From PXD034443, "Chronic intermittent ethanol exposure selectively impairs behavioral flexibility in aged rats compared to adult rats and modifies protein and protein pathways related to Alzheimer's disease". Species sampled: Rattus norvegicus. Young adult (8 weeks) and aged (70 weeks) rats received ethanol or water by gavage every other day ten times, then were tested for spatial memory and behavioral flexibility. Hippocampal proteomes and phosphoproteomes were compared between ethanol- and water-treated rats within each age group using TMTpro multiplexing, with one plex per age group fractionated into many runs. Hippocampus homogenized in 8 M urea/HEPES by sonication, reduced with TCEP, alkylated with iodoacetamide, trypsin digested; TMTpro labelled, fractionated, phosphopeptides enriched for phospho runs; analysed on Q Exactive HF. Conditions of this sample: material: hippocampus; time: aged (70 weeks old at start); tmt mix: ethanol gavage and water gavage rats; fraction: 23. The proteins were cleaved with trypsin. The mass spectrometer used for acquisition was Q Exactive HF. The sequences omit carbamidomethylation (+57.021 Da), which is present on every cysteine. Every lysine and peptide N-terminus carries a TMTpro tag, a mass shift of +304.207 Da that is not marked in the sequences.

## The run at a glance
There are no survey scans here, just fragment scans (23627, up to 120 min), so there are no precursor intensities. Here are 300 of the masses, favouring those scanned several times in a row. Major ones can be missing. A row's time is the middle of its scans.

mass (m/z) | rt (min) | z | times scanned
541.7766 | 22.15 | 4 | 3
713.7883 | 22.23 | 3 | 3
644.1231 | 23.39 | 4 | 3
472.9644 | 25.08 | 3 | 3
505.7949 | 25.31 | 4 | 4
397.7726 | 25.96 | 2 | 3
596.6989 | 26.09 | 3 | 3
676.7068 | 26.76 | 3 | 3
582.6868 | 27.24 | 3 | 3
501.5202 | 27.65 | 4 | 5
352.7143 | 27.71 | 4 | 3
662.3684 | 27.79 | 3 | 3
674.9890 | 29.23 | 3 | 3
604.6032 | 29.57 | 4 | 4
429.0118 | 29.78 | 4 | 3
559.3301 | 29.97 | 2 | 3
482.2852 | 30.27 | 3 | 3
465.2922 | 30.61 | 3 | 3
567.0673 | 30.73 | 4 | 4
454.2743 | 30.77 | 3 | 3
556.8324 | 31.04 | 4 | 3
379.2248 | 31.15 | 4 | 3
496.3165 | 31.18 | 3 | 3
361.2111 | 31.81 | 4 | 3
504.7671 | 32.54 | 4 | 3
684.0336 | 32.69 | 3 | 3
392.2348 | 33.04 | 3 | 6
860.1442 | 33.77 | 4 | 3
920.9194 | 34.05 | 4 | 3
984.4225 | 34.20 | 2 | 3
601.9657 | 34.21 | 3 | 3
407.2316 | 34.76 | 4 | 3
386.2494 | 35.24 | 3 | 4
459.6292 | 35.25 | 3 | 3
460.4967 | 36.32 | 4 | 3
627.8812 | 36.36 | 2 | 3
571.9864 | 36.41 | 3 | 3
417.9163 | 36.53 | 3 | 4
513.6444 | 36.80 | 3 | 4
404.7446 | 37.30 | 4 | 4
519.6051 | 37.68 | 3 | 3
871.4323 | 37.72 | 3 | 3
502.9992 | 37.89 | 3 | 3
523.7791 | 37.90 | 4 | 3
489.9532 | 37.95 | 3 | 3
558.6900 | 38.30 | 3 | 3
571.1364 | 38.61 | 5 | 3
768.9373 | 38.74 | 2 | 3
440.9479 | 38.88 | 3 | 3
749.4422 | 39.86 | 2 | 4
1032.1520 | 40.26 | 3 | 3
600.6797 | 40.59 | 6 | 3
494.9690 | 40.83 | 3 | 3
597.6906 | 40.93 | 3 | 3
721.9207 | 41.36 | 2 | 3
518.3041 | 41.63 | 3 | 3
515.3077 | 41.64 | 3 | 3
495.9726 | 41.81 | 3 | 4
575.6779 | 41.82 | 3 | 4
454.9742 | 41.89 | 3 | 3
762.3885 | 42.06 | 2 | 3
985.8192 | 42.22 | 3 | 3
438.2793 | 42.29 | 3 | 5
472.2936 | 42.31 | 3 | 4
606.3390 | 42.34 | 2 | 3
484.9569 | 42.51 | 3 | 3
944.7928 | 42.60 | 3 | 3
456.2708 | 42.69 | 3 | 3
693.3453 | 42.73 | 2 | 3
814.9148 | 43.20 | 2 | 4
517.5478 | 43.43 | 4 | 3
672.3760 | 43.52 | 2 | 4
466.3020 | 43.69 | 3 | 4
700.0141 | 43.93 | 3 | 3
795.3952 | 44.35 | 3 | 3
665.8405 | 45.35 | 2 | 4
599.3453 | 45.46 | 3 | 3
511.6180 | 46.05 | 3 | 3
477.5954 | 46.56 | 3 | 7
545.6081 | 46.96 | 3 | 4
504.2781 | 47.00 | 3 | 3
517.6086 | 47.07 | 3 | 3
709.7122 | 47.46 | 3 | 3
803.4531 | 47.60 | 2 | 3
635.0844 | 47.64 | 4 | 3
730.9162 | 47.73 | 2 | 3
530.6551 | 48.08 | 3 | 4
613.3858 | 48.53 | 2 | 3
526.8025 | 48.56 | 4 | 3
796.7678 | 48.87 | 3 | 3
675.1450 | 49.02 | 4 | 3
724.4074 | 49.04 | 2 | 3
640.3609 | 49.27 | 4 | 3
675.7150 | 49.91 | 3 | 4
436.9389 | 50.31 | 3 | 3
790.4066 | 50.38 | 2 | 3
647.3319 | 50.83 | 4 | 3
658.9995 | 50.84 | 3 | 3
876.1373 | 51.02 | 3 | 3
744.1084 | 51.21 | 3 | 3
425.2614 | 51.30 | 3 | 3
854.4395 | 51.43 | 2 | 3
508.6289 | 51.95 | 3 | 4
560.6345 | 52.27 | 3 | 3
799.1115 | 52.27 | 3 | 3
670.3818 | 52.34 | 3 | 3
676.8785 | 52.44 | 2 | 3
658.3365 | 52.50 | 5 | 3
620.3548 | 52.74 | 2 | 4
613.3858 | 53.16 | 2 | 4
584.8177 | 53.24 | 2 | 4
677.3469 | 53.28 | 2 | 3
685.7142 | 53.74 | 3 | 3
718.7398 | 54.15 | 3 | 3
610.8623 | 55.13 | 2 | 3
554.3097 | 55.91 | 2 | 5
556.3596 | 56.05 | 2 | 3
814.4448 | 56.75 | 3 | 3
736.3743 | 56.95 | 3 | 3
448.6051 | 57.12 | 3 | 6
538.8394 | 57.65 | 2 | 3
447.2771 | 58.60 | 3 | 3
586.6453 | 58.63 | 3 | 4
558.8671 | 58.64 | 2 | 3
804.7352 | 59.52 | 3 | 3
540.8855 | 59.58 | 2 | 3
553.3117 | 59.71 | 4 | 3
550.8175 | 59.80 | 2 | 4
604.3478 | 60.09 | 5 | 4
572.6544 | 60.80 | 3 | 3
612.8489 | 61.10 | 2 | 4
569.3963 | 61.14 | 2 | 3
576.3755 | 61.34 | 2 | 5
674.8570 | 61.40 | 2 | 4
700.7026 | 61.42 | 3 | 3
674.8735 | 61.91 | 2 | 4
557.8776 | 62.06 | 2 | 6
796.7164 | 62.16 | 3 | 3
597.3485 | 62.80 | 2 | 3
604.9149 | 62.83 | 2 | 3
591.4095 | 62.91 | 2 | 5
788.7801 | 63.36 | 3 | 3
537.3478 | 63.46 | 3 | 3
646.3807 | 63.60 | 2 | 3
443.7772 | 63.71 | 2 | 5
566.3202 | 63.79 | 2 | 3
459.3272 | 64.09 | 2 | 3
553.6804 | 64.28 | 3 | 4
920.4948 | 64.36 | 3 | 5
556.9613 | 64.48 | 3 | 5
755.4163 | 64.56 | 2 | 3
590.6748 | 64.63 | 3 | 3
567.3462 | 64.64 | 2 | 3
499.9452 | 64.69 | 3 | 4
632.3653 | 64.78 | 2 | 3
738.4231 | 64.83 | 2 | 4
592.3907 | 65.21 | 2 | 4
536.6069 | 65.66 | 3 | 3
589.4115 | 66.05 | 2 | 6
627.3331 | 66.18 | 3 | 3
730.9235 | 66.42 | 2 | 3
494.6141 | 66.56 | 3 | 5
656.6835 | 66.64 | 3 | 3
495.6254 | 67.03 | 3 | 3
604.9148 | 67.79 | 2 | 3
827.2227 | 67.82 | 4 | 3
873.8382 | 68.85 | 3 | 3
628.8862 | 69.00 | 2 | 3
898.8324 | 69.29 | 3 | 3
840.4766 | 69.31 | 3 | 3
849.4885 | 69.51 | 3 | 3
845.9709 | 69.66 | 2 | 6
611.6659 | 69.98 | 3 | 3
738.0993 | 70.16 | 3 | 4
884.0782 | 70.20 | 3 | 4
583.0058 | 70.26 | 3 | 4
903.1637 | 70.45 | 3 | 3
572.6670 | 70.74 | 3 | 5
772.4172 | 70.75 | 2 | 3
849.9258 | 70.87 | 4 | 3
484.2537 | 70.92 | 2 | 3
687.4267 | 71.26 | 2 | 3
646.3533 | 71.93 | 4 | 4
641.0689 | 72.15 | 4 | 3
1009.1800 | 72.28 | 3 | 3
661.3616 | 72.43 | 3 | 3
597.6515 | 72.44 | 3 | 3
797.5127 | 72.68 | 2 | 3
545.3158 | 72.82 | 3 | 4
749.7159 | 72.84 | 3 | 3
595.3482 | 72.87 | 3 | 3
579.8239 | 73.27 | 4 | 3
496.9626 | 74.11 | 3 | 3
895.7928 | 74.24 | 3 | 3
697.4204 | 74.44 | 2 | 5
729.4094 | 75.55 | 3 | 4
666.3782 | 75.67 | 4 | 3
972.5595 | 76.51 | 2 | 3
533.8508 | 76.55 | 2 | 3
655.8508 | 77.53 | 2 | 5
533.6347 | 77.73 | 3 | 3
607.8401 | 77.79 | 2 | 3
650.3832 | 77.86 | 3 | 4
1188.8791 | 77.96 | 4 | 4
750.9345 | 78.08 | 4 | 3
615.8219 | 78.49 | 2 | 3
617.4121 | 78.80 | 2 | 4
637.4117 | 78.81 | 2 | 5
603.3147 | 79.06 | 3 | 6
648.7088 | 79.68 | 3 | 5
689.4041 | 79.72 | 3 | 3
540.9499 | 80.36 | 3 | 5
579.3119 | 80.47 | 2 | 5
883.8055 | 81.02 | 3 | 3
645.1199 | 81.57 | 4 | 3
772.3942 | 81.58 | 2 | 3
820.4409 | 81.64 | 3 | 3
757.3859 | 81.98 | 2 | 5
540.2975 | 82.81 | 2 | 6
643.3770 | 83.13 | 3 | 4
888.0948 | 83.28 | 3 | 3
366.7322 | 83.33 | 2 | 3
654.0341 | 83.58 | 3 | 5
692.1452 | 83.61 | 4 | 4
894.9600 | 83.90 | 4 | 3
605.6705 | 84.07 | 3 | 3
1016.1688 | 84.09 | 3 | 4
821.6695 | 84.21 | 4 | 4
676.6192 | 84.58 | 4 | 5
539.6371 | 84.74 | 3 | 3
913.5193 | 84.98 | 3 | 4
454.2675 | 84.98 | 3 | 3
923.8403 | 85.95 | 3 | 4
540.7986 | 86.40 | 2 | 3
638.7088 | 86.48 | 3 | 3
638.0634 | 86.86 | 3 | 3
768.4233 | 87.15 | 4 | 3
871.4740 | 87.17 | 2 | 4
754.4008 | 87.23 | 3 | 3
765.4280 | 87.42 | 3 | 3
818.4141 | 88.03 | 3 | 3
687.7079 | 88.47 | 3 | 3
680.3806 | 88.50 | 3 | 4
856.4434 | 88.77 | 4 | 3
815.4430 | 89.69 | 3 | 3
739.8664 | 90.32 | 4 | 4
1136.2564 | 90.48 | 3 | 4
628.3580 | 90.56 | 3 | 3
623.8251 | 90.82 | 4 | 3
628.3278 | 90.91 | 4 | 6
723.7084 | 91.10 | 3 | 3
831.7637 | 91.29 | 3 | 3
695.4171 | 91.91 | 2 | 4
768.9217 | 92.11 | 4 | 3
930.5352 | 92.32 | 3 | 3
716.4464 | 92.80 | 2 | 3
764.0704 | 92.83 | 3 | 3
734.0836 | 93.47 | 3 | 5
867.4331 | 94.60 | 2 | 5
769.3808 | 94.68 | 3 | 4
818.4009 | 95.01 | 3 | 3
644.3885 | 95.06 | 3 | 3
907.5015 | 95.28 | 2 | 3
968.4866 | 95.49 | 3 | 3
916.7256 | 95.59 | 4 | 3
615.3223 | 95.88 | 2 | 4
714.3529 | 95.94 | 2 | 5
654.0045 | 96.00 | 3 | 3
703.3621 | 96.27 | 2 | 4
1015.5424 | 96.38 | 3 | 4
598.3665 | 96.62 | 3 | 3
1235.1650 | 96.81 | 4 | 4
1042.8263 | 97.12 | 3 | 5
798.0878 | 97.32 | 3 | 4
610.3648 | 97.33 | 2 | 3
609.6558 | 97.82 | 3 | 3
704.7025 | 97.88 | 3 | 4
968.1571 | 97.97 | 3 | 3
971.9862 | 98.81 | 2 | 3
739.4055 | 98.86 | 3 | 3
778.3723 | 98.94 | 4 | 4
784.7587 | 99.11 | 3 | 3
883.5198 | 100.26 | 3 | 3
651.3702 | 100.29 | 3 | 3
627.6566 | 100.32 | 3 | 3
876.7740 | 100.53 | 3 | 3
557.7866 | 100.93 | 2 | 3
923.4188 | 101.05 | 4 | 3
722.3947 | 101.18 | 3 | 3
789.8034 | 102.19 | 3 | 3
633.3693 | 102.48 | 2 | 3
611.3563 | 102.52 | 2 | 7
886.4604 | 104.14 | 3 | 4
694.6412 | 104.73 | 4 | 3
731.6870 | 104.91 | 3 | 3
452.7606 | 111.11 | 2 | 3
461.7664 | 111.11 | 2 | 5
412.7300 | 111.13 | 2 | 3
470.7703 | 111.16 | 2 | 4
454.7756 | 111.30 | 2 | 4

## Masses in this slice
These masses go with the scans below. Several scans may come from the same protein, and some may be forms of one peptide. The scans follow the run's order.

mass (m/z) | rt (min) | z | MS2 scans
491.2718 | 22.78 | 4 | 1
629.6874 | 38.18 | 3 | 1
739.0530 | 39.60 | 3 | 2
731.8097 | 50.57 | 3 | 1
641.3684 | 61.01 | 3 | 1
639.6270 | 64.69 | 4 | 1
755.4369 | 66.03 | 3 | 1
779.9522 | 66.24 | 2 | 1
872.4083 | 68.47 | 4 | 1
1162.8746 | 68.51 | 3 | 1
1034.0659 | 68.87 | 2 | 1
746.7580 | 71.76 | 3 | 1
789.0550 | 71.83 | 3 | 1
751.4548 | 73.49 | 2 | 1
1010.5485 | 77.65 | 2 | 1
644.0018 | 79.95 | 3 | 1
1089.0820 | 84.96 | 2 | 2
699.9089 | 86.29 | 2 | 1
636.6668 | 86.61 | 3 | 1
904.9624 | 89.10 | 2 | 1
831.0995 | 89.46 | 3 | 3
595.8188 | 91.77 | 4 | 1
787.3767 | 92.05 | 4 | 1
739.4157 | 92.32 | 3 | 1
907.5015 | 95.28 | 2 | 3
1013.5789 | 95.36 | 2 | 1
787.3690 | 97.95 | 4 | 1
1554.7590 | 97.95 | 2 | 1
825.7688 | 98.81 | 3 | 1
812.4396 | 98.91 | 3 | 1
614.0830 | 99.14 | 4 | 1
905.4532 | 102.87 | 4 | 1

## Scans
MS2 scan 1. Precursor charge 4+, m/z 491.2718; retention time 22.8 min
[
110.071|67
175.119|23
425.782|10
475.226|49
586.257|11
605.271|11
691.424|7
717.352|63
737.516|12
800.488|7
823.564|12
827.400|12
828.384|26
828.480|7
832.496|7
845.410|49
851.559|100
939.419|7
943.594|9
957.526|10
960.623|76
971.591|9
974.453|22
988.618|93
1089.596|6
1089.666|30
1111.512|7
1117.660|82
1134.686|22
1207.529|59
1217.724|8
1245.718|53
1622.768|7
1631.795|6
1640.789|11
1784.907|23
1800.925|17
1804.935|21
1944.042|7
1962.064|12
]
Peak labels: 175.119 [y1]; 475.226 [y4]; 717.352 [y6]; 845.410 [y7]; 974.453 [y8]; 1111.512 [y9]; 737.516 [b1]; 851.559 [b2]; 988.618 [b3]; 1117.660 [b4]; 1245.718 [b5]; 586.257 [y5-H2O]; 827.400 [y7-H2O]; 828.384 [y7-NH3]; 971.591 [b3-NH3]; 823.564 [a2]; 960.623 [a3]; 1089.666 [a4]; 1217.724 [a5]; 1962.064 [precursor]; 110.071 [immonium H]
Leading candidate: KNHEQLEGNER, probability 0.99

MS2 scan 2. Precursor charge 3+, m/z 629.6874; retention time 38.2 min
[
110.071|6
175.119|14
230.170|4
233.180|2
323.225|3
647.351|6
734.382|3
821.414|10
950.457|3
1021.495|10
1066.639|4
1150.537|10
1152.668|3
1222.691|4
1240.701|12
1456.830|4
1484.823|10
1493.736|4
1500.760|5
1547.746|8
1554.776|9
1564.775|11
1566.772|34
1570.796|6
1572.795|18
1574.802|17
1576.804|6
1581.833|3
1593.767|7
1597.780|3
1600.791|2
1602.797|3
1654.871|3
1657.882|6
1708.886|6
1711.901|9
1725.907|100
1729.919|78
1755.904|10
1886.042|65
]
Peak labels: 175.119 [y1]; 647.351 [y5]; 734.382 [y6]; 821.414 [y7]; 950.457 [y8]; 1021.495 [y9]; 1150.537 [y10]; 1066.639 [b4]; 1240.701 [b6]; 1484.823 [b8]; 1222.691 [b6-H2O]; 1456.830 [a8]
Leading candidate: KEAESSPFVER, probability 0.99

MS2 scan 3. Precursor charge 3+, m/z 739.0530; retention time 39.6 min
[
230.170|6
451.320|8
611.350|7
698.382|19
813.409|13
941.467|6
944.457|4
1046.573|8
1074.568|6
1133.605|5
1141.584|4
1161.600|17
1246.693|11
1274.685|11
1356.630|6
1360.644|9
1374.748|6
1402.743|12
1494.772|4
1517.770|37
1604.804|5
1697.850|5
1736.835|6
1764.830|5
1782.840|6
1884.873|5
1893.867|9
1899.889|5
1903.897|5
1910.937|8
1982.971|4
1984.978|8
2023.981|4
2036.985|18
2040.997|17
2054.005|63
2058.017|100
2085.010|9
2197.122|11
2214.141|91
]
Peak labels: 451.320 [y1]; 611.350 [y2]; 698.382 [y3]; 813.409 [y4]; 941.467 [y5]; 1141.584 [y7]; 1074.568 [b6]; 1161.600 [b7]; 1274.685 [b8]; 1402.743 [b9]; 1517.770 [b10]; 1604.804 [b11]; 1764.830 [b12]; 944.457 [b5-NH3]; 1046.573 [a6]; 1133.605 [a7]; 1246.693 [a8]; 1374.748 [a9]; 1736.835 [a12]
Leading candidate: ERPNCLSLQDSCK, probability 0.99

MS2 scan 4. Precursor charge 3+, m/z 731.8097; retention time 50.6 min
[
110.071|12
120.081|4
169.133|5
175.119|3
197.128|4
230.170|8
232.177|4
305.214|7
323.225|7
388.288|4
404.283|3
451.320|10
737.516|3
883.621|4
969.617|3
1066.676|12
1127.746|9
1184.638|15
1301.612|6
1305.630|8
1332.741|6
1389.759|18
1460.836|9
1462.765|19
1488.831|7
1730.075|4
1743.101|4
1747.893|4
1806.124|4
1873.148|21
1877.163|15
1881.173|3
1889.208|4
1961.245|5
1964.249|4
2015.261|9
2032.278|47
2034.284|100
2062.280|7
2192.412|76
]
Peak labels: 451.320 [y1]; 883.621 [y2]; 1127.746 [y4]; 737.516 [b1]; 1066.676 [b4]; 1743.101 [b7]; 305.214 [cleaved tag]
Leading candidate: KTLDMIKK, probability 0.90

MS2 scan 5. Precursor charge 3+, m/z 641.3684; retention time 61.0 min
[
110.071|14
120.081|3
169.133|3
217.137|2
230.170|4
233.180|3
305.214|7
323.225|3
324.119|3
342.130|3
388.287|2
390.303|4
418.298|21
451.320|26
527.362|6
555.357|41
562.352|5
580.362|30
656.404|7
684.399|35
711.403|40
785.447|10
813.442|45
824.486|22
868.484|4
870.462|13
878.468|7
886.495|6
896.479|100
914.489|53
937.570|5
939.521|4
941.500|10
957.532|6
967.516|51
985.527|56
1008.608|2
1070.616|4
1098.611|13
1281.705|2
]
Peak labels: 451.320 [y1]; 580.362 [y2]; 711.403 [y3]; 824.486 [y4]; 937.570 [y5]; 1008.608 [y6]; 418.298 [b1]; 555.357 [b2]; 684.399 [b3]; 813.442 [b4]; 914.489 [b5]; 985.527 [b6]; 1098.611 [b7]; 562.352 [y2-H2O]; 896.479 [b5-H2O]; 967.516 [b6-H2O]; 390.303 [a1]; 527.362 [a2]; 656.404 [a3]; 785.447 [a4]; 886.495 [a5]; 957.532 [a6]; 1070.616 [a7]; 110.071 [immonium H]; 305.214 [cleaved tag]
Leading candidate: IHEETALLMEK, probability 0.99

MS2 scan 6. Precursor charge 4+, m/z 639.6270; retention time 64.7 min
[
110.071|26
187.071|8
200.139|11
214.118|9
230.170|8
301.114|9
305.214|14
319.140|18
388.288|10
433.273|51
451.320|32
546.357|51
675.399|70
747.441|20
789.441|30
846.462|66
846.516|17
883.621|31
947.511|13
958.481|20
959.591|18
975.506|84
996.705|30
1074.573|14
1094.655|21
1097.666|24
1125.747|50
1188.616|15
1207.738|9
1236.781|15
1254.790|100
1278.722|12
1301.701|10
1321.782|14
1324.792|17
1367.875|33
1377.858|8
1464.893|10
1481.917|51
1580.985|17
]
Peak labels: 451.320 [y1]; 883.621 [y2]; 996.705 [y3]; 1125.747 [y4]; 1254.790 [y5]; 1367.875 [y6]; 1481.917 [y7]; 1580.985 [y8]; 433.273 [b1]; 546.357 [b2]; 675.399 [b3]; 789.441 [b4]; 846.462 [b5]; 975.506 [b6]; 1074.573 [b7]; 1188.616 [b8]; 1301.701 [b9]; 1236.781 [y5-H2O]; 1464.893 [y7-NH3]; 846.516 [y9-H2O 2+]; 958.481 [b6-NH3]; 947.511 [a6]; 187.071 [GE internal]; 214.118 [VN internal]; 301.114 [ENG internal]; 305.214 [cleaved tag]
Leading candidate: QLENGEVNIEELKK, probability 0.99

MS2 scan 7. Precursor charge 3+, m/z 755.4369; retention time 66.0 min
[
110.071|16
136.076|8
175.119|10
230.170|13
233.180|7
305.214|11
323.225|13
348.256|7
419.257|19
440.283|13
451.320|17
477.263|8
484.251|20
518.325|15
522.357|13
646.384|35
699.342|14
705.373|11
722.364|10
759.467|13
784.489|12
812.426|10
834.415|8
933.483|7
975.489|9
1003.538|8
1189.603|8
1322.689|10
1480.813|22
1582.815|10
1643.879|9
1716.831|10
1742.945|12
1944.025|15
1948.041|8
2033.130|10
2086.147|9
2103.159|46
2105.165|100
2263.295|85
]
Peak labels: 451.320 [y1]; 522.357 [y2]; 784.489 [y4]; 477.263 [b2]; 705.373 [b4]; 834.415 [b5]; 933.483 [b6]; 1480.813 [b8]; 1643.879 [b9]; 1742.945 [b10]; 136.076 [immonium Y]; 305.214 [cleaved tag]
Leading candidate: GDLDEVKDYVAK, probability 0.99

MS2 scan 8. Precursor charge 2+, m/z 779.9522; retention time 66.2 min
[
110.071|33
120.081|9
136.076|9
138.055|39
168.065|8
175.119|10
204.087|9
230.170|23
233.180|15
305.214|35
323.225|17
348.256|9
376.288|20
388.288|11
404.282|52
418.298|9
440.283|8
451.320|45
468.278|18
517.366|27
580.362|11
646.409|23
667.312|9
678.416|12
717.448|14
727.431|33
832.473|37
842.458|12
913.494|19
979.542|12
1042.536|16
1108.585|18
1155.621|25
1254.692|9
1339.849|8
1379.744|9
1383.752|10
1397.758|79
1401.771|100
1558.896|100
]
Peak labels: 451.320 [y1]; 580.362 [y2]; 727.431 [y3]; 842.458 [y4]; 913.494 [y5]; 1042.536 [y6]; 1155.621 [y7]; 404.282 [b1]; 517.366 [b2]; 646.409 [b3]; 717.448 [b4]; 832.473 [b5]; 979.542 [b6]; 1108.585 [b7]; 376.288 [a1]; 1558.896 [precursor]; 120.081 [immonium F]; 305.214 [cleaved tag]
Leading candidate: VIEADFEK, probability 0.99

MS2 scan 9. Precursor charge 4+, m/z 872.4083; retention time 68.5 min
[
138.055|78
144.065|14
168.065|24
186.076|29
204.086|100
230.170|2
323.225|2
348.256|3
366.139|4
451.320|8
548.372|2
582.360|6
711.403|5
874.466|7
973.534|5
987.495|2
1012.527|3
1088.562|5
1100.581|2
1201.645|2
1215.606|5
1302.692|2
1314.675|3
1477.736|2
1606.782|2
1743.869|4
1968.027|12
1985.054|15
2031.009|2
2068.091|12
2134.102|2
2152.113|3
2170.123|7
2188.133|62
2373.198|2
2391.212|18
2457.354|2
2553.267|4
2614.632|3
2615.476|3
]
Peak labels: 451.320 [y1]; 582.360 [y2]; 711.403 [y3]; 874.466 [y4]; 973.534 [y5]; 1088.562 [y6]; 1201.645 [y7]; 1302.692 [y8]; 1012.527 [b6]; 138.055 [HexNAc fragment oxonium]; 144.065 [HexNAc fragment oxonium]; 168.065 [HexNAc-2H2O oxonium]; 186.076 [HexNAc-H2O oxonium]; 204.086 [HexNAc oxonium]; 366.139 [HexHexNAc oxonium]; 1985.054 [Y0]; 2188.133 [Y1]; 2391.212 [Y2]; 2553.267 [Y3]
Leading candidate: TN[+1501.5553]YTIDVYEMK, probability 0.90

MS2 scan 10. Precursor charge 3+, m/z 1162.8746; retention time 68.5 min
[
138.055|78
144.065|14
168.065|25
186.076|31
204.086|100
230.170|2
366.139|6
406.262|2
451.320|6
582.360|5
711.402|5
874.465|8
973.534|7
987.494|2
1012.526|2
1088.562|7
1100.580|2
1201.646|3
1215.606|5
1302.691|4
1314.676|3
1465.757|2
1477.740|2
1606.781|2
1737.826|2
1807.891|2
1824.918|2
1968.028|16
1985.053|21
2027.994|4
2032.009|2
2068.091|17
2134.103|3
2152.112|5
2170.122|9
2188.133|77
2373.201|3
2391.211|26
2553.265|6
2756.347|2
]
Peak labels: 451.320 [y1]; 582.360 [y2]; 711.402 [y3]; 874.465 [y4]; 973.534 [y5]; 1088.562 [y6]; 1201.646 [y7]; 1302.691 [y8]; 1465.757 [y9]; 406.262 [b1]; 1012.526 [b6]; 138.055 [HexNAc fragment oxonium]; 144.065 [HexNAc fragment oxonium]; 168.065 [HexNAc-2H2O oxonium]; 186.076 [HexNAc-H2O oxonium]; 204.086 [HexNAc oxonium]; 366.139 [HexHexNAc oxonium]; 1985.053 [Y0]; 2188.133 [Y1]; 2391.211 [Y2]; 2553.265 [Y3]
Leading candidate: TN[+1501.5553]YTIDVYEMK, probability 0.90

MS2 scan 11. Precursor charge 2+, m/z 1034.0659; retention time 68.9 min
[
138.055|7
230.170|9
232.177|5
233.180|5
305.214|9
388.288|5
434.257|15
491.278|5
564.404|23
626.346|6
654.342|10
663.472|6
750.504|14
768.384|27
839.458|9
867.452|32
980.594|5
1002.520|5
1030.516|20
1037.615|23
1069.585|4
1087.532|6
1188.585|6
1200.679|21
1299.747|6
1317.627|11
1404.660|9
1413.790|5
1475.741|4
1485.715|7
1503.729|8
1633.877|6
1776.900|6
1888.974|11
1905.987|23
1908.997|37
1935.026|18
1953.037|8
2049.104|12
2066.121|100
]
Peak labels: 564.404 [y2]; 663.472 [y3]; 750.504 [y4]; 980.594 [y6]; 1037.615 [y7]; 1200.679 [y8]; 1299.747 [y9]; 1413.790 [y10]; 1633.877 [y12]; 434.257 [b1]; 491.278 [b2]; 654.342 [b3]; 768.384 [b4]; 867.452 [b5]; 1030.516 [b6]; 1087.532 [b7]; 1188.585 [b8]; 1317.627 [b9]; 1404.660 [b10]; 1503.729 [b11]; 1485.715 [b11-H2O]; 626.346 [a3]; 839.458 [a5]; 1002.520 [a6]; 1475.741 [a11]; 305.214 [cleaved tag]
Leading candidate: EGYNVYGTESVKI, probability 0.99

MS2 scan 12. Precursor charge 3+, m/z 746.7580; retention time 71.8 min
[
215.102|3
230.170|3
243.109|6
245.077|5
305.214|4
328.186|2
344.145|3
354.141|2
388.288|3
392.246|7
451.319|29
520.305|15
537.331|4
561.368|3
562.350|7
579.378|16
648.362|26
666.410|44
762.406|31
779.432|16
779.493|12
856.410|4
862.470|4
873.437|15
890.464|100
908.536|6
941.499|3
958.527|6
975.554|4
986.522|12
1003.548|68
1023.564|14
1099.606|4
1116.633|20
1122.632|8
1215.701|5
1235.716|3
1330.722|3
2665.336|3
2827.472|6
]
Peak labels: 451.319 [y1]; 579.378 [y2]; 666.410 [y3]; 779.493 [y4]; 908.536 [y5]; 1023.564 [y6]; 1122.632 [y7]; 1235.716 [y8]; 392.246 [b1]; 520.305 [b2]; 648.362 [b3]; 762.406 [b4]; 890.464 [b5]; 1003.548 [b6]; 1116.633 [b7]; 1215.701 [b8]; 1330.722 [b9]; 561.368 [y2-H2O]; 562.350 [y2-NH3]; 873.437 [b5-NH3]; 986.522 [b6-NH3]; 1099.606 [b7-NH3]; 862.470 [a5]; 975.554 [a6]; 215.102 [VD internal]; 243.109 [QN internal]; 245.077 [DE internal]; 328.186 [LVD internal]; 344.145 [VDE internal]; 305.214 [cleaved tag]
Leading candidate: SQQNQLLVDELSQK, probability 0.99

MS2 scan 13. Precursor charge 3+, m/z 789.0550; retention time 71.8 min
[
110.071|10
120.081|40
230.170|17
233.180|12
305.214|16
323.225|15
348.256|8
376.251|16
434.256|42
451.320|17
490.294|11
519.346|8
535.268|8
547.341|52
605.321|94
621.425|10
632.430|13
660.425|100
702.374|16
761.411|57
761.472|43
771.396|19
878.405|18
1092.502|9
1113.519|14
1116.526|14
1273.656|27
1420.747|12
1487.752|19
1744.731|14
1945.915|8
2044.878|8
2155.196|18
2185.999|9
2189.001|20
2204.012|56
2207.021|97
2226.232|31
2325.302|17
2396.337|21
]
Peak labels: 451.320 [y1]; 621.425 [y3]; 1273.656 [y9]; 1487.752 [y11]; 1945.915 [y15]; 535.268 [b2]; 878.405 [b5]; 1092.502 [b7]; 1744.731 [b13]; 305.214 [cleaved tag]
Leading candidate: DDEVDVDGTVEEDLGK + a sodium ion in place of a proton (+21.982 Da) (site open), probability 0.40 or anything else, probability 0.60

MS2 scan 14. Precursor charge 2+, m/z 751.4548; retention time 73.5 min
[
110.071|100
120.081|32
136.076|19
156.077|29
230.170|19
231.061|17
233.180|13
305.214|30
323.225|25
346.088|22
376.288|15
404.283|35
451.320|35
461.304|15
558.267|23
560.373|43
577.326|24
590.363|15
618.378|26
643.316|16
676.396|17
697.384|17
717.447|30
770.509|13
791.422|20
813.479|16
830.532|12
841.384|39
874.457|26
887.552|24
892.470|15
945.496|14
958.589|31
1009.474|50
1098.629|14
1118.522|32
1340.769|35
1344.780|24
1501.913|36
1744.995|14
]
Peak labels: 451.320 [y1]; 813.479 [y4]; 1098.629 [y6]; 404.283 [b1]; 590.363 [b2]; 376.288 [a1]; 120.081 [immonium F]; 305.214 [cleaved tag]
Leading candidate: VWVNTFK, probability 0.98

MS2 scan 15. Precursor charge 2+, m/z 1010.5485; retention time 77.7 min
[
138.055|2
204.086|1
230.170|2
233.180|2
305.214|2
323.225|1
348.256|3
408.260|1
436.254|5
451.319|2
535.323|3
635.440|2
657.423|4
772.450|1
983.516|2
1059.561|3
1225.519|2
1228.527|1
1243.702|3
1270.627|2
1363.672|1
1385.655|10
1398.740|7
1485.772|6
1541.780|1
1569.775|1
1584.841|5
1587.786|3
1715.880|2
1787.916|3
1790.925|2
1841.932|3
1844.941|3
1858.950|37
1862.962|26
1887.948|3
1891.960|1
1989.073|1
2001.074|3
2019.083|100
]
Peak labels: 451.319 [y1]; 635.440 [y3]; 1059.561 [y7]; 1398.740 [y10]; 1485.772 [y11]; 1584.841 [y12]; 436.254 [b1]; 535.323 [b2]; 1270.627 [b9]; 1385.655 [b10]; 1569.775 [b12]; 408.260 [a1]; 1541.780 [a12]; 305.214 [cleaved tag]
Leading candidate: MVSPIESAEDLAK, carrying a sodium ion in place of a proton (+21.982 Da) at an undetermined site, probability 0.90

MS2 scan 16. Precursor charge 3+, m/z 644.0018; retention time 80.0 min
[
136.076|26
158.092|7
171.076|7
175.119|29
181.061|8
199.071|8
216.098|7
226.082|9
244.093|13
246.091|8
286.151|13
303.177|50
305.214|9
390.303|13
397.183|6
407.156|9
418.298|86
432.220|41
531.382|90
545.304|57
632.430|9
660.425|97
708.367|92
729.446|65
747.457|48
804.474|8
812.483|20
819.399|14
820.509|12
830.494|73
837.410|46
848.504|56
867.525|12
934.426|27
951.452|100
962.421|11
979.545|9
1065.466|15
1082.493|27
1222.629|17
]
Peak labels: 175.119 [y1]; 303.177 [y2]; 432.220 [y3]; 545.304 [y4]; 708.367 [y5]; 837.410 [y6]; 951.452 [y7]; 1082.493 [y8]; 418.298 [b1]; 531.382 [b2]; 660.425 [b3]; 747.457 [b4]; 848.504 [b5]; 979.545 [b6]; 1222.629 [b8]; 158.092 [y1-NH3]; 286.151 [y2-NH3]; 819.399 [y6-H2O]; 934.426 [y7-NH3]; 1065.466 [y8-NH3]; 729.446 [b4-H2O]; 830.494 [b5-H2O]; 390.303 [a1]; 632.430 [a3]; 820.509 [a5]; 216.098 [NE-CO internal]; 226.082 [NE-H2O internal]; 244.093 [NE internal]; 246.091 [MN internal]; 407.156 [NEY internal]; 136.076 [immonium Y]; 305.214 [cleaved tag]
Leading candidate: LLESTMNEYIEQR, probability 0.99

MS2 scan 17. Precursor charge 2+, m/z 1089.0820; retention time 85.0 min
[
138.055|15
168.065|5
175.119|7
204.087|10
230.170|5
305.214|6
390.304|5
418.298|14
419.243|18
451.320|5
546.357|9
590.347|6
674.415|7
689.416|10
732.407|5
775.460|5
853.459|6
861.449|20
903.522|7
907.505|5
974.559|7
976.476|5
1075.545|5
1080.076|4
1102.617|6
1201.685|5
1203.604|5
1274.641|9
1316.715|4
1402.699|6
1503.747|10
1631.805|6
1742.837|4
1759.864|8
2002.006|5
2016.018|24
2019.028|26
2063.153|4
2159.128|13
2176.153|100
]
Peak labels: 175.119 [y1]; 419.243 [y3]; 732.407 [y6]; 861.449 [y7]; 976.476 [y8]; 1075.545 [y9]; 1203.604 [y10]; 1274.641 [y11]; 1402.699 [y12]; 1503.747 [y13]; 1631.805 [y14]; 1759.864 [y15]; 418.298 [b1]; 546.357 [b2]; 674.415 [b3]; 775.460 [b4]; 903.522 [b5]; 974.559 [b6]; 1102.617 [b7]; 1201.685 [b8]; 1316.715 [b9]; 1742.837 [y15-NH3]; 390.304 [a1]; 1080.076 [precursor-H2O 2+]; 305.214 [cleaved tag]
Leading candidate: LQQTQAQVDEVVDIMR, probability 0.99

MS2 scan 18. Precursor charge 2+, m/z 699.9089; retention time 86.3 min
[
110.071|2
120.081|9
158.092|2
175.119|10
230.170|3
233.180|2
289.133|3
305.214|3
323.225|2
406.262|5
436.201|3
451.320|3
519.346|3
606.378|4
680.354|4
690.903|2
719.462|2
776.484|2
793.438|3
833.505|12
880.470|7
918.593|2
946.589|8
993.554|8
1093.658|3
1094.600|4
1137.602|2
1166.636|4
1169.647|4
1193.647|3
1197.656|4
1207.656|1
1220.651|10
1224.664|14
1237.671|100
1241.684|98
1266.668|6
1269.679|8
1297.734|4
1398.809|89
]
Peak labels: 175.119 [y1]; 680.354 [y6]; 793.438 [y7]; 880.470 [y8]; 993.554 [y9]; 406.262 [b1]; 519.346 [b2]; 606.378 [b3]; 719.462 [b4]; 776.484 [b5]; 833.505 [b6]; 946.589 [b7]; 1093.658 [b8]; 158.092 [y1-NH3]; 289.133 [y2-NH3]; 436.201 [y3-NH3]; 918.593 [a7]; 690.903 [precursor-H2O 2+]; 1398.809 [precursor]; 120.081 [immonium F]; 305.214 [cleaved tag]
Leading candidate: TISIGGLFMR, probability 0.99

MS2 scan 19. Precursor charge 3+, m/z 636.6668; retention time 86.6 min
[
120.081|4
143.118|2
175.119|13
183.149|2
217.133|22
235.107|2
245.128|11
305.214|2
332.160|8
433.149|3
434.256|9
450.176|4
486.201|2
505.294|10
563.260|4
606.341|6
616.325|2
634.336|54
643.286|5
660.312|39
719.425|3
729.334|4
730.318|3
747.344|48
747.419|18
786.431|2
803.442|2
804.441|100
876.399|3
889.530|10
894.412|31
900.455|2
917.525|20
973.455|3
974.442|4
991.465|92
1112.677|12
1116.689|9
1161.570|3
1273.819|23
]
Peak labels: 175.119 [y1]; 450.176 [y3]; 563.260 [y4]; 660.312 [y5]; 747.344 [y6]; 894.412 [y7]; 991.465 [y8]; 1161.570 [y10]; 434.256 [b1]; 505.294 [b2]; 634.336 [b3]; 747.419 [b4]; 804.441 [b5]; 917.525 [b6]; 433.149 [y3-NH3]; 643.286 [y5-NH3]; 729.334 [y6-H2O]; 730.318 [y6-NH3]; 876.399 [y7-H2O]; 973.455 [y8-H2O]; 974.442 [y8-NH3]; 616.325 [b3-H2O]; 786.431 [b5-H2O]; 606.341 [a3]; 719.425 [a4]; 889.530 [a6]; 217.133 [PF-CO internal]; 235.107 [FS internal]; 245.128 [PF internal]; 332.160 [PFS internal]; 486.201 [PLCD internal]; 120.081 [immonium F]; 305.214 [cleaved tag]
Leading candidate: EAELGLPFSPLCDR, probability 0.99

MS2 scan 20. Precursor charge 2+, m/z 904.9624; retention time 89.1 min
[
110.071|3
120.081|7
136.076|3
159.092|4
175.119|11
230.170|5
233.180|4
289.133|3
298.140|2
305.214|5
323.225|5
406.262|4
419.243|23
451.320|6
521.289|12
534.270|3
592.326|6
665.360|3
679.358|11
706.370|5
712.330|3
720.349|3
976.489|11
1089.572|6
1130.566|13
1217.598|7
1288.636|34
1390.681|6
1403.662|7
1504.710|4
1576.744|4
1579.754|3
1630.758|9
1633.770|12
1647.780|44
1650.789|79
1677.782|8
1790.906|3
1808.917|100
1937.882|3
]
Peak labels: 175.119 [y1]; 419.243 [y3]; 534.270 [y4]; 720.349 [y5]; 1130.566 [y9]; 1217.598 [y10]; 1288.636 [y11]; 1403.662 [y12]; 406.262 [b1]; 521.289 [b2]; 592.326 [b3]; 679.358 [b4]; 976.489 [b7]; 1089.572 [b8]; 1390.681 [b10]; 289.133 [y2-NH3]; 1808.917 [precursor]; 298.140 [PEA internal]; 712.330 [PEALWD internal]; 159.092 [immonium W]; 305.214 [cleaved tag]
Leading candidate: TDASPEALWDIMR, probability 0.99

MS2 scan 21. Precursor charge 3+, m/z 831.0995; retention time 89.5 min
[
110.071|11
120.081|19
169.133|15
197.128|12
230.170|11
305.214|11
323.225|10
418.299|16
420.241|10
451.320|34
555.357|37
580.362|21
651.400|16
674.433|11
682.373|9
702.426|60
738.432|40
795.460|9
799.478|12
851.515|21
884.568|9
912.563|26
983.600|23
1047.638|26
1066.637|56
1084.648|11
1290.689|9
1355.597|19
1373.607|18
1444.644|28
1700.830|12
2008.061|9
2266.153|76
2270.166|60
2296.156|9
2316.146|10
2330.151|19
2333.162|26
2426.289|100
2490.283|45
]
Peak labels: no assignments
Leading candidate: no confident match

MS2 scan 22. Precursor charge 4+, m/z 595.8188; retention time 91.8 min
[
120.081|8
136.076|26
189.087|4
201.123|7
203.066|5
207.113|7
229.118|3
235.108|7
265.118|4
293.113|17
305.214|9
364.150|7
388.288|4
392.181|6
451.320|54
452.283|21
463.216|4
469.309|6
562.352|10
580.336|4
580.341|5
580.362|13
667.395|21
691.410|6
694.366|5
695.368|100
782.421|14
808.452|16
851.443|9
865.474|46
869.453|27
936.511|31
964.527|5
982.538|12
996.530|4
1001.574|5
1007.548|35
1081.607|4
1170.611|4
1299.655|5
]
Peak labels: 451.320 [y1]; 580.362 [y2]; 667.395 [y3]; 782.421 [y4]; 869.453 [y5]; 982.538 [y6]; 1081.607 [y7]; 452.283 [b1]; 580.341 [b2]; 695.368 [b3]; 808.452 [b4]; 865.474 [b5]; 936.511 [b6]; 1007.548 [b7]; 1170.611 [b8]; 1299.655 [b9]; 562.352 [y2-H2O]; 851.443 [y5-H2O]; 964.527 [y6-H2O]; 201.123 [LS internal]; 203.066 [SD internal]; 207.113 [AY-CO internal]; 229.118 [DL internal]; 235.108 [AY internal]; 265.118 [YE-CO internal]; 293.113 [YE internal]; 364.150 [AYE internal]; 392.181 [YEV internal]; 463.216 [AYEV internal]; 120.081 [immonium F]; 136.076 [immonium Y]; 305.214 [cleaved tag]
Leading candidate: FQDLGAAYEVLSDSEK, probability 0.99

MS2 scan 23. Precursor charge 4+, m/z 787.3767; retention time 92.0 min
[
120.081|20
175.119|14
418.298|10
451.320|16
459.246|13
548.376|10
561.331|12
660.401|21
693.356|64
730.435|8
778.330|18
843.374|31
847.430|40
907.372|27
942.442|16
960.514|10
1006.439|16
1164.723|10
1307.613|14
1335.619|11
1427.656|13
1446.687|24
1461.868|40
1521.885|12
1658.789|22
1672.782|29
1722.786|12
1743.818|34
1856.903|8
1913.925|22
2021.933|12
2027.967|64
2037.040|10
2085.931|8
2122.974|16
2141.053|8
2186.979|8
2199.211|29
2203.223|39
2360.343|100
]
Peak labels: 175.119 [y1]; 459.246 [y3]; 778.330 [y6]; 907.372 [y7]; 1006.439 [y8]; 2085.931 [y18]; 2186.979 [y19]; 418.298 [b1]; 693.356 [b3]; 847.430 [b5]; 960.514 [b6]; 1446.687 [b10]; 1672.782 [b12]; 1743.818 [b13]; 1856.903 [b14]; 1913.925 [b15]; 2027.967 [b16]; 2141.053 [b17]; 843.374 [y7-CH4SO]; 942.442 [y8-CH4SO]; 2021.933 [y18-CH4SO]; 2122.974 [y19-CH4SO]; 120.081 [immonium F]
Leading candidate: ICDPGLTSFEPEALGNLVEGM[+15.9949]DFHR + a sodium ion in place of a proton (+21.982 Da) (site open), probability 0.90

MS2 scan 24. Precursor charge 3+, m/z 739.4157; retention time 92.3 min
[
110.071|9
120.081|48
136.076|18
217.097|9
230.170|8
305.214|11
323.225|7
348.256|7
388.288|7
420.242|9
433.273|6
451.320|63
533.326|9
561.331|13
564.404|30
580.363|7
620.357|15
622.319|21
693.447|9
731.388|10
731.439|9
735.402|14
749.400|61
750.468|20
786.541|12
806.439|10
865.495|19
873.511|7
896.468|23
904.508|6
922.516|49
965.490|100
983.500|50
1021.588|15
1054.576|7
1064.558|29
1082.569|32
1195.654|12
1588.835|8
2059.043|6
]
Peak labels: 451.320 [y1]; 564.404 [y2]; 693.447 [y3]; 750.468 [y4]; 865.495 [y5]; 922.516 [y6]; 1021.588 [y7]; 420.242 [b1]; 533.326 [b2]; 620.357 [b3]; 749.400 [b4]; 896.468 [b5]; 983.500 [b6]; 1082.569 [b7]; 1195.654 [b8]; 904.508 [y6-H2O]; 731.388 [b4-H2O]; 965.490 [b6-H2O]; 1064.558 [b7-H2O]; 1054.576 [a7]; 120.081 [immonium F]; 305.214 [cleaved tag]
Leading candidate: DLSEFSVIVGN[+0.9840]GEIK, probability 0.99

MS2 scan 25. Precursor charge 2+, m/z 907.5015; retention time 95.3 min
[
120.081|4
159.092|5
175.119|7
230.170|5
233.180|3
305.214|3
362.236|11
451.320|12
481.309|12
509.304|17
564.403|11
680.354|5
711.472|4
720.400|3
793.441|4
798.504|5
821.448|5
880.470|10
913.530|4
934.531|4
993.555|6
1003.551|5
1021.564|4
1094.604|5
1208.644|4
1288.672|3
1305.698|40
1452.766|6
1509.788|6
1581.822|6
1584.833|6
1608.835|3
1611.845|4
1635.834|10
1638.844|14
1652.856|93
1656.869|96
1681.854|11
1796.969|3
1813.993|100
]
Relative to scan 18, this peptide measures about 415.19 Da heavier. Recurring here: scan 18's y1, y6, y7, y8 and y9. Shifted by that mass: scan 18's b1 to 821.448 (b5 here), b2 to 934.531 (b6 here), b3 to 1021.564 (b7 here).
Peak labels: 175.119 [y1]; 680.354 [y6]; 793.441 [y7]; 880.470 [y8]; 993.555 [y9]; 1094.604 [y10]; 1208.644 [y11]; 1305.698 [y12]; 1452.766 [y13]; 362.236 [b1]; 509.304 [b2]; 720.400 [b4]; 821.448 [b5]; 934.531 [b6]; 1021.564 [b7]; 1288.672 [y12-NH3]; 1003.551 [b7-H2O]; 481.309 [a2]; 1813.993 [precursor]; 120.081 [immonium F]; 305.214 [cleaved tag]
Leading candidate: GFPNTISIGGLFMR, probability 0.99

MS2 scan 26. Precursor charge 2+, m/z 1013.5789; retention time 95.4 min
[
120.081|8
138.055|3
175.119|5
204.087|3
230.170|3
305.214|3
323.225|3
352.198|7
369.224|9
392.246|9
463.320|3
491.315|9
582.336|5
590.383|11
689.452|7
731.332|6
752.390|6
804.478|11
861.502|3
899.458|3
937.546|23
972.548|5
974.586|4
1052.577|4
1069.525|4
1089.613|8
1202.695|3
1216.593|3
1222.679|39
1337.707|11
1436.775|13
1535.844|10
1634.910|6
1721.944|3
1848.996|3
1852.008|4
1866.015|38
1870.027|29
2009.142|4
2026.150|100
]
Peak labels: 175.119 [y1]; 369.224 [y3]; 582.336 [y5]; 937.546 [y8]; 1052.577 [y9]; 1222.679 [y11]; 1337.707 [y12]; 1436.775 [y13]; 1535.844 [y14]; 1634.910 [y15]; 392.246 [b1]; 491.315 [b2]; 590.383 [b3]; 689.452 [b4]; 804.478 [b5]; 861.502 [b6]; 974.586 [b7]; 1089.613 [b8]; 1202.695 [b9]; 352.198 [y3-NH3]; 463.320 [a2]; 2026.150 [precursor]; 305.214 [cleaved tag]
Leading candidate: SVVVN[+0.9840]GIDLLENVPPR, probability 0.99

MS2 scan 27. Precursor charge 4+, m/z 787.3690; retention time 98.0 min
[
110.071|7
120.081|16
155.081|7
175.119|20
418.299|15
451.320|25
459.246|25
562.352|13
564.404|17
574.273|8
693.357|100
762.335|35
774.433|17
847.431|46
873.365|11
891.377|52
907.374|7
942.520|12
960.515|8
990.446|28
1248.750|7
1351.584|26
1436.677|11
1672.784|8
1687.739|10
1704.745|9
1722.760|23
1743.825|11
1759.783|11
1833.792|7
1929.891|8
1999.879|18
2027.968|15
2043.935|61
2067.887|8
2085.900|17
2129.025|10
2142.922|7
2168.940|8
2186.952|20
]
The same precursor as scan 23, but 6 min later. A modification may sit on another residue here, which would move the fragments between the two sites. Recurring here: scan 23's b1, b3, b5, b6, y1, y3, y18 and y19.
Peak labels: 175.119 [y1]; 459.246 [y3]; 574.273 [y4]; 762.335 [y6]; 891.377 [y7]; 990.446 [y8]; 1722.760 [y15]; 2085.900 [y18]; 2186.952 [y19]; 418.299 [b1]; 693.357 [b3]; 847.431 [b5]; 960.515 [b6]; 1759.783 [b13]; 1929.891 [b15]; 2043.935 [b16]; 873.365 [y7-H2O]; 1704.745 [y15-H2O]; 1833.792 [y16-H2O]; 2067.887 [y18-H2O]; 2168.940 [y19-H2O]; 155.081 [PG internal]; 110.071 [immonium H]; 120.081 [immonium F]
Leading candidate: ICDPGLTSFEPEALGNLVEGMDFHR, carrying a calcium ion in place of two protons (+37.947 Da) at an undetermined site, probability 0.90

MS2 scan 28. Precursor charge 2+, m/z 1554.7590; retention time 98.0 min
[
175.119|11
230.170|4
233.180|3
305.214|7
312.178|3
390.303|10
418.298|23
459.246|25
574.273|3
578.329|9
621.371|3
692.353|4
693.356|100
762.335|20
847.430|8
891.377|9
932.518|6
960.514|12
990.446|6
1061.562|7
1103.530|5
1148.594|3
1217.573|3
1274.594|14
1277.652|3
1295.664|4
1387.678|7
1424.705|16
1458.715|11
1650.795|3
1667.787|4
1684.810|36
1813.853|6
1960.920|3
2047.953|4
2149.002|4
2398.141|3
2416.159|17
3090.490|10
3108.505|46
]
Compared with scan 27, this peptide measures about 37.94 Da lighter. Recurring here: scan 27's b5, b6, y1, y3, y4, y6, y7 and y8. Moved by the same mass: scan 27's y15 to 1684.810, y18 to 2047.953, y19 to 2149.002.
Peak labels: 175.119 [y1]; 312.178 [y2]; 459.246 [y3]; 574.273 [y4]; 762.335 [y6]; 891.377 [y7]; 990.446 [y8]; 1103.530 [y9]; 1217.573 [y10]; 1274.594 [y11]; 1387.678 [y12]; 1458.715 [y13]; 1684.810 [y15]; 1813.853 [y16]; 1960.920 [y17]; 2047.953 [y18]; 2149.002 [y19]; 2416.159 [y22]; 418.298 [b1]; 578.329 [b2]; 693.356 [b3]; 847.430 [b5]; 960.514 [b6]; 1061.562 [b7]; 1148.594 [b8]; 1295.664 [b9]; 1424.705 [b10]; 1650.795 [b12]; 1667.787 [y15-NH3]; 2398.141 [y22-H2O]; 1277.652 [b9-H2O]; 390.303 [a1]; 932.518 [a6]; 3108.505 [precursor]; 305.214 [cleaved tag]
Leading candidate: ICDPGLTSFEPEALGNLVEGMDFHR, probability 0.99

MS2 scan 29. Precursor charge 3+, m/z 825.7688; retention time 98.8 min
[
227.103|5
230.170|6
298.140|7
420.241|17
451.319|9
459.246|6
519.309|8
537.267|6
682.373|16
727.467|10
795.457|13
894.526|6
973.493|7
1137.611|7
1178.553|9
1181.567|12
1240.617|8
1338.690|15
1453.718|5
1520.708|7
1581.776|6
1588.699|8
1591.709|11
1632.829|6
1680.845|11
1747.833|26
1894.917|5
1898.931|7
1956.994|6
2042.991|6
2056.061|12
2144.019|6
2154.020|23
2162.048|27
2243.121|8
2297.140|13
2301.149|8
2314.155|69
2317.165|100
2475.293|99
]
Peak labels: 451.319 [y1]; 727.467 [y3]; 1338.690 [y8]; 1453.718 [y9]; 1581.776 [y10]; 1680.845 [y11]; 1956.994 [y13]; 2056.061 [y14]; 420.241 [b1]; 519.309 [b2]; 682.373 [b3]; 795.457 [b4]; 894.526 [b5]; 1137.611 [b7]; 2475.293 [precursor]
Leading candidate: DVYIVQDLMETDLYK, carrying a sodium ion in place of a proton (+21.982 Da) at an undetermined site, probability 0.90

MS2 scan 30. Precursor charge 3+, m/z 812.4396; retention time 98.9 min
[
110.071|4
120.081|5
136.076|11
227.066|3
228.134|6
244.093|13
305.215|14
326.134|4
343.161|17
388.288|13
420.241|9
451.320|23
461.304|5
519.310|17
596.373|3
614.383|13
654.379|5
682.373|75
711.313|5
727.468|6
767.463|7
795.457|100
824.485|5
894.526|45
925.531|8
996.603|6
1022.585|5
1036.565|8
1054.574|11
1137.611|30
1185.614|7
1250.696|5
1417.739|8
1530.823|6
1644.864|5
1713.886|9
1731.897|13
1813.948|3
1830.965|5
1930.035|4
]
Relative to scan 29, the neutral mass is about 39.99 Da lighter. The peaks in common include scan 29's b1, b2, b3, b4, b5, b7, y1 and y3.
Peak labels: 451.320 [y1]; 614.383 [y2]; 727.468 [y3]; 824.485 [y4]; 925.531 [y5]; 1054.574 [y6]; 1185.614 [y7]; 420.241 [b1]; 519.310 [b2]; 682.373 [b3]; 795.457 [b4]; 894.526 [b5]; 1022.585 [b6]; 1137.611 [b7]; 1250.696 [b8]; 596.373 [y2-H2O]; 1036.565 [y6-H2O]; 654.379 [a3]; 767.463 [a4]; 228.134 [VQ internal]; 244.093 [QD internal]; 343.161 [VQD internal]; 136.076 [immonium Y]; 305.215 [cleaved tag]
Leading candidate: DVYIVQDLMETD[-18.0106]LYK, probability 0.75 or DVYIVQDLMET[-18.0106]DLYK, probability 0.10

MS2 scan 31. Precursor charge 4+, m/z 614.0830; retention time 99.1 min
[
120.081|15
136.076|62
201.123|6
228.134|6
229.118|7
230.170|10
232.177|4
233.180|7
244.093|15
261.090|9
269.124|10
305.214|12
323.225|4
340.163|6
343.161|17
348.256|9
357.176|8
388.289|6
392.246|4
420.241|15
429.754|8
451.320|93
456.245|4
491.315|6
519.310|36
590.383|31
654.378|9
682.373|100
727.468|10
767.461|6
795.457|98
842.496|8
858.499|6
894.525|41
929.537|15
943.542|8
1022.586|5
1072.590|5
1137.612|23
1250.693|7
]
Compared with scan 29, this peptide measures about 21.98 Da lighter. Shared peaks include that scan's b1, b2, b3, b4, b5, b7, y1 and y3.
Peak labels: 451.320 [y1]; 727.468 [y3]; 842.496 [y4]; 943.542 [y5]; 1072.590 [y6]; 420.241 [b1]; 519.310 [b2]; 682.373 [b3]; 795.457 [b4]; 894.525 [b5]; 1022.586 [b6]; 1137.612 [b7]; 1250.693 [b8]; 392.246 [a1]; 491.315 [a2]; 654.378 [a3]; 767.461 [a4]; 201.123 [DL-CO internal]; 228.134 [VQ internal]; 229.118 [DL internal]; 244.093 [QD internal]; 261.090 [ME internal]; 343.161 [VQD internal]; 357.176 [QDL internal]; 456.245 [IVQD internal]; 136.076 [immonium Y]; 305.214 [cleaved tag]
Leading candidate: DVYIVQDLMETDLYK, probability 0.99

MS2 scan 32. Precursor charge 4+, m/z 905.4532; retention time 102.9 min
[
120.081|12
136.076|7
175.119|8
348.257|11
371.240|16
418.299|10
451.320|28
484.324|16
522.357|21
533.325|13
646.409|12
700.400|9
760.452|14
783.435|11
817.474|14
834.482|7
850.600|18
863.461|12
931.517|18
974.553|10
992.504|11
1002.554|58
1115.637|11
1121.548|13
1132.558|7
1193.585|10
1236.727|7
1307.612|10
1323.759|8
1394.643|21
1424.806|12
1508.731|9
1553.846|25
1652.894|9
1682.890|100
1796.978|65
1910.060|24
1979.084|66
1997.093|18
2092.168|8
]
Peak labels: 451.320 [y1]; 522.357 [y2]; 783.435 [y4]; 1132.558 [y7]; 418.299 [b1]; 533.325 [b2]; 646.409 [b3]; 760.452 [b4]; 817.474 [b5]; 931.517 [b6]; 1002.554 [b7]; 1115.637 [b8]; 974.553 [a7]; 120.081 [immonium F]
Leading candidate: LDLNGNALGEEGCEQLQEVLDSFNM[+15.9949]AK, probability 0.90
Likely co-fragmented peptide: LKPECSTEELLSILSDAEEYTDLPVR (4+), giving 175.119 [y1]; 371.240 [y3]; 484.324 [y4]; 700.400 [y6]; 850.600 [b2]; 863.461 [y7]; 992.504 [y8]; 1121.548 [y9]; 1236.727 [b5]; 1307.612 [y11]; 1323.759 [b6]; 1394.643 [y12]; 1424.806 [b7]; 1553.846 [b8]; 1682.890 [b9]

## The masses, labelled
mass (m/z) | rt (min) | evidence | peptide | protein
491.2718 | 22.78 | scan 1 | KNHEQLEGNER | Gria3
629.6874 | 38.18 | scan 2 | KEAESSPFVER | Hsp90b1
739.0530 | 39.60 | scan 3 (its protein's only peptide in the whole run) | ERPNCLSLQDSCK | Gfra1 (rests on one peptide)
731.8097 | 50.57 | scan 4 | KTLDMIKK | Hsp90b1
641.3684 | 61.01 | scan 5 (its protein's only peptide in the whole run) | IHEETALLMEK | Usp8 (rests on one peptide)
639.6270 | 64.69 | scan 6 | QLENGEVNIEELKK | Pde1b
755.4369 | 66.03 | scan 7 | GDLDEVKDYVAK | Mtpn
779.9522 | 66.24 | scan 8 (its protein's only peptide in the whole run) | VIEADFEK | Slc39a3 (rests on one peptide)
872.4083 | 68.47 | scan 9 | TN[+1501.5553]YTIDVYEMK | Gria3
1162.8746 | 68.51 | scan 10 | TN[+1501.5553]YTIDVYEMK | Gria3
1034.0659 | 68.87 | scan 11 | EGYNVYGTESVKI | Gria3
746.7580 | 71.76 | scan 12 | SQQNQLLVDELSQK | Kif5a
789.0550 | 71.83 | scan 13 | DDEVDVDGTVEEDLGK with a sodium ion in place of a proton (+21.982 Da) (unlocalised) (only a guess) | Hsp90b1, if the peptide is right
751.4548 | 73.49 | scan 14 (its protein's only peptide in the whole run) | VWVNTFK | Myo9a (rests on one peptide)
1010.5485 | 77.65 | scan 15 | MVSPIESAEDLAK + a sodium ion in place of a proton (+21.982 Da) (site open) | Gria3 (or a close relative)
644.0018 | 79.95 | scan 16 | LLESTMNEYIEQR | Gria3 (or a close relative)
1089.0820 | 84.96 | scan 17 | LQQTQAQVDEVVDIMR | Vamp2
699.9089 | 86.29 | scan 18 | TISIGGLFMR | Gria3
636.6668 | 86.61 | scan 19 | EAELGLPFSPLCDR | Pde1b (or a close relative)
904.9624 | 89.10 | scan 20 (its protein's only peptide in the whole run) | TDASPEALWDIMR | Trmt1 (rests on one peptide)
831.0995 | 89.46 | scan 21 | no label | -
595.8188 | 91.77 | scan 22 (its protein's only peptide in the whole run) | FQDLGAAYEVLSDSEK | Dnajb11 (rests on one peptide)
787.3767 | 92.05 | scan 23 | ICDPGLTSFEPEALGNLVEGM[+15.9949]DFHR + a sodium ion in place of a proton (+21.982 Da) (site open) | Camk2b
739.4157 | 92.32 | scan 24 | DLSEFSVIVGN[+0.9840]GEIK | Kif5a
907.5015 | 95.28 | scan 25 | GFPNTISIGGLFMR | Gria3
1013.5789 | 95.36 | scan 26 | SVVVN[+0.9840]GIDLLENVPPR | Coro2b
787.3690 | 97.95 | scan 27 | ICDPGLTSFEPEALGNLVEGMDFHR plus a calcium ion in place of two protons (+37.947 Da), site not determined | Camk2b
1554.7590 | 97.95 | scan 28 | ICDPGLTSFEPEALGNLVEGMDFHR | Camk2b
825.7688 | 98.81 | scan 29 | DVYIVQDLMETDLYK and a sodium ion in place of a proton (+21.982 Da), position not fixed by the fragments | Mapk1 (or a close relative)
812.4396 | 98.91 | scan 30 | DVYIVQDLMETD[-18.0106]LYK (site uncertain) | Mapk1 (or a close relative)
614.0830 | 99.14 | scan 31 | DVYIVQDLMETDLYK | Mapk1 (or a close relative)
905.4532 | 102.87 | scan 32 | LDLNGNALGEEGCEQLQEVLDSFNM[+15.9949]AK | Rangap1

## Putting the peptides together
- Scans 1, 9, 10, 11, 15, 16, 18 and 25: 7 peptides of Glutamate receptor 3 (Gria3, P19492). These scans cover residues 23-36, 373-383, 434-444, 655-667, 729-741 and 876-888 of its 888 residues. 2 of the peptides could also come from a close relative.
- Scans 2 and 4: 2 peptides of Endoplasmin (Hsp90b1, Q66HD0). These scans cover residues 467-474 and 547-557 of its 804 residues. Scan 13 may belong here too.
- Scans 6 and 19: 2 peptides of Dual specificity calcium/calmodulin-dependent 3',5'-cyclic nucleotide phosphodiesterase 1B (Pde1b, Q01066). These scans cover residues 44-57 and 398-411 of its 535 residues. 1 of the peptides could also come from a close relative.
- Scans 12 and 24: 2 peptides of Kinesin heavy chain isoform 5A (Kif5a, Q6QLM7). These scans cover residues 509-522 and 557-571 of its 1027 residues.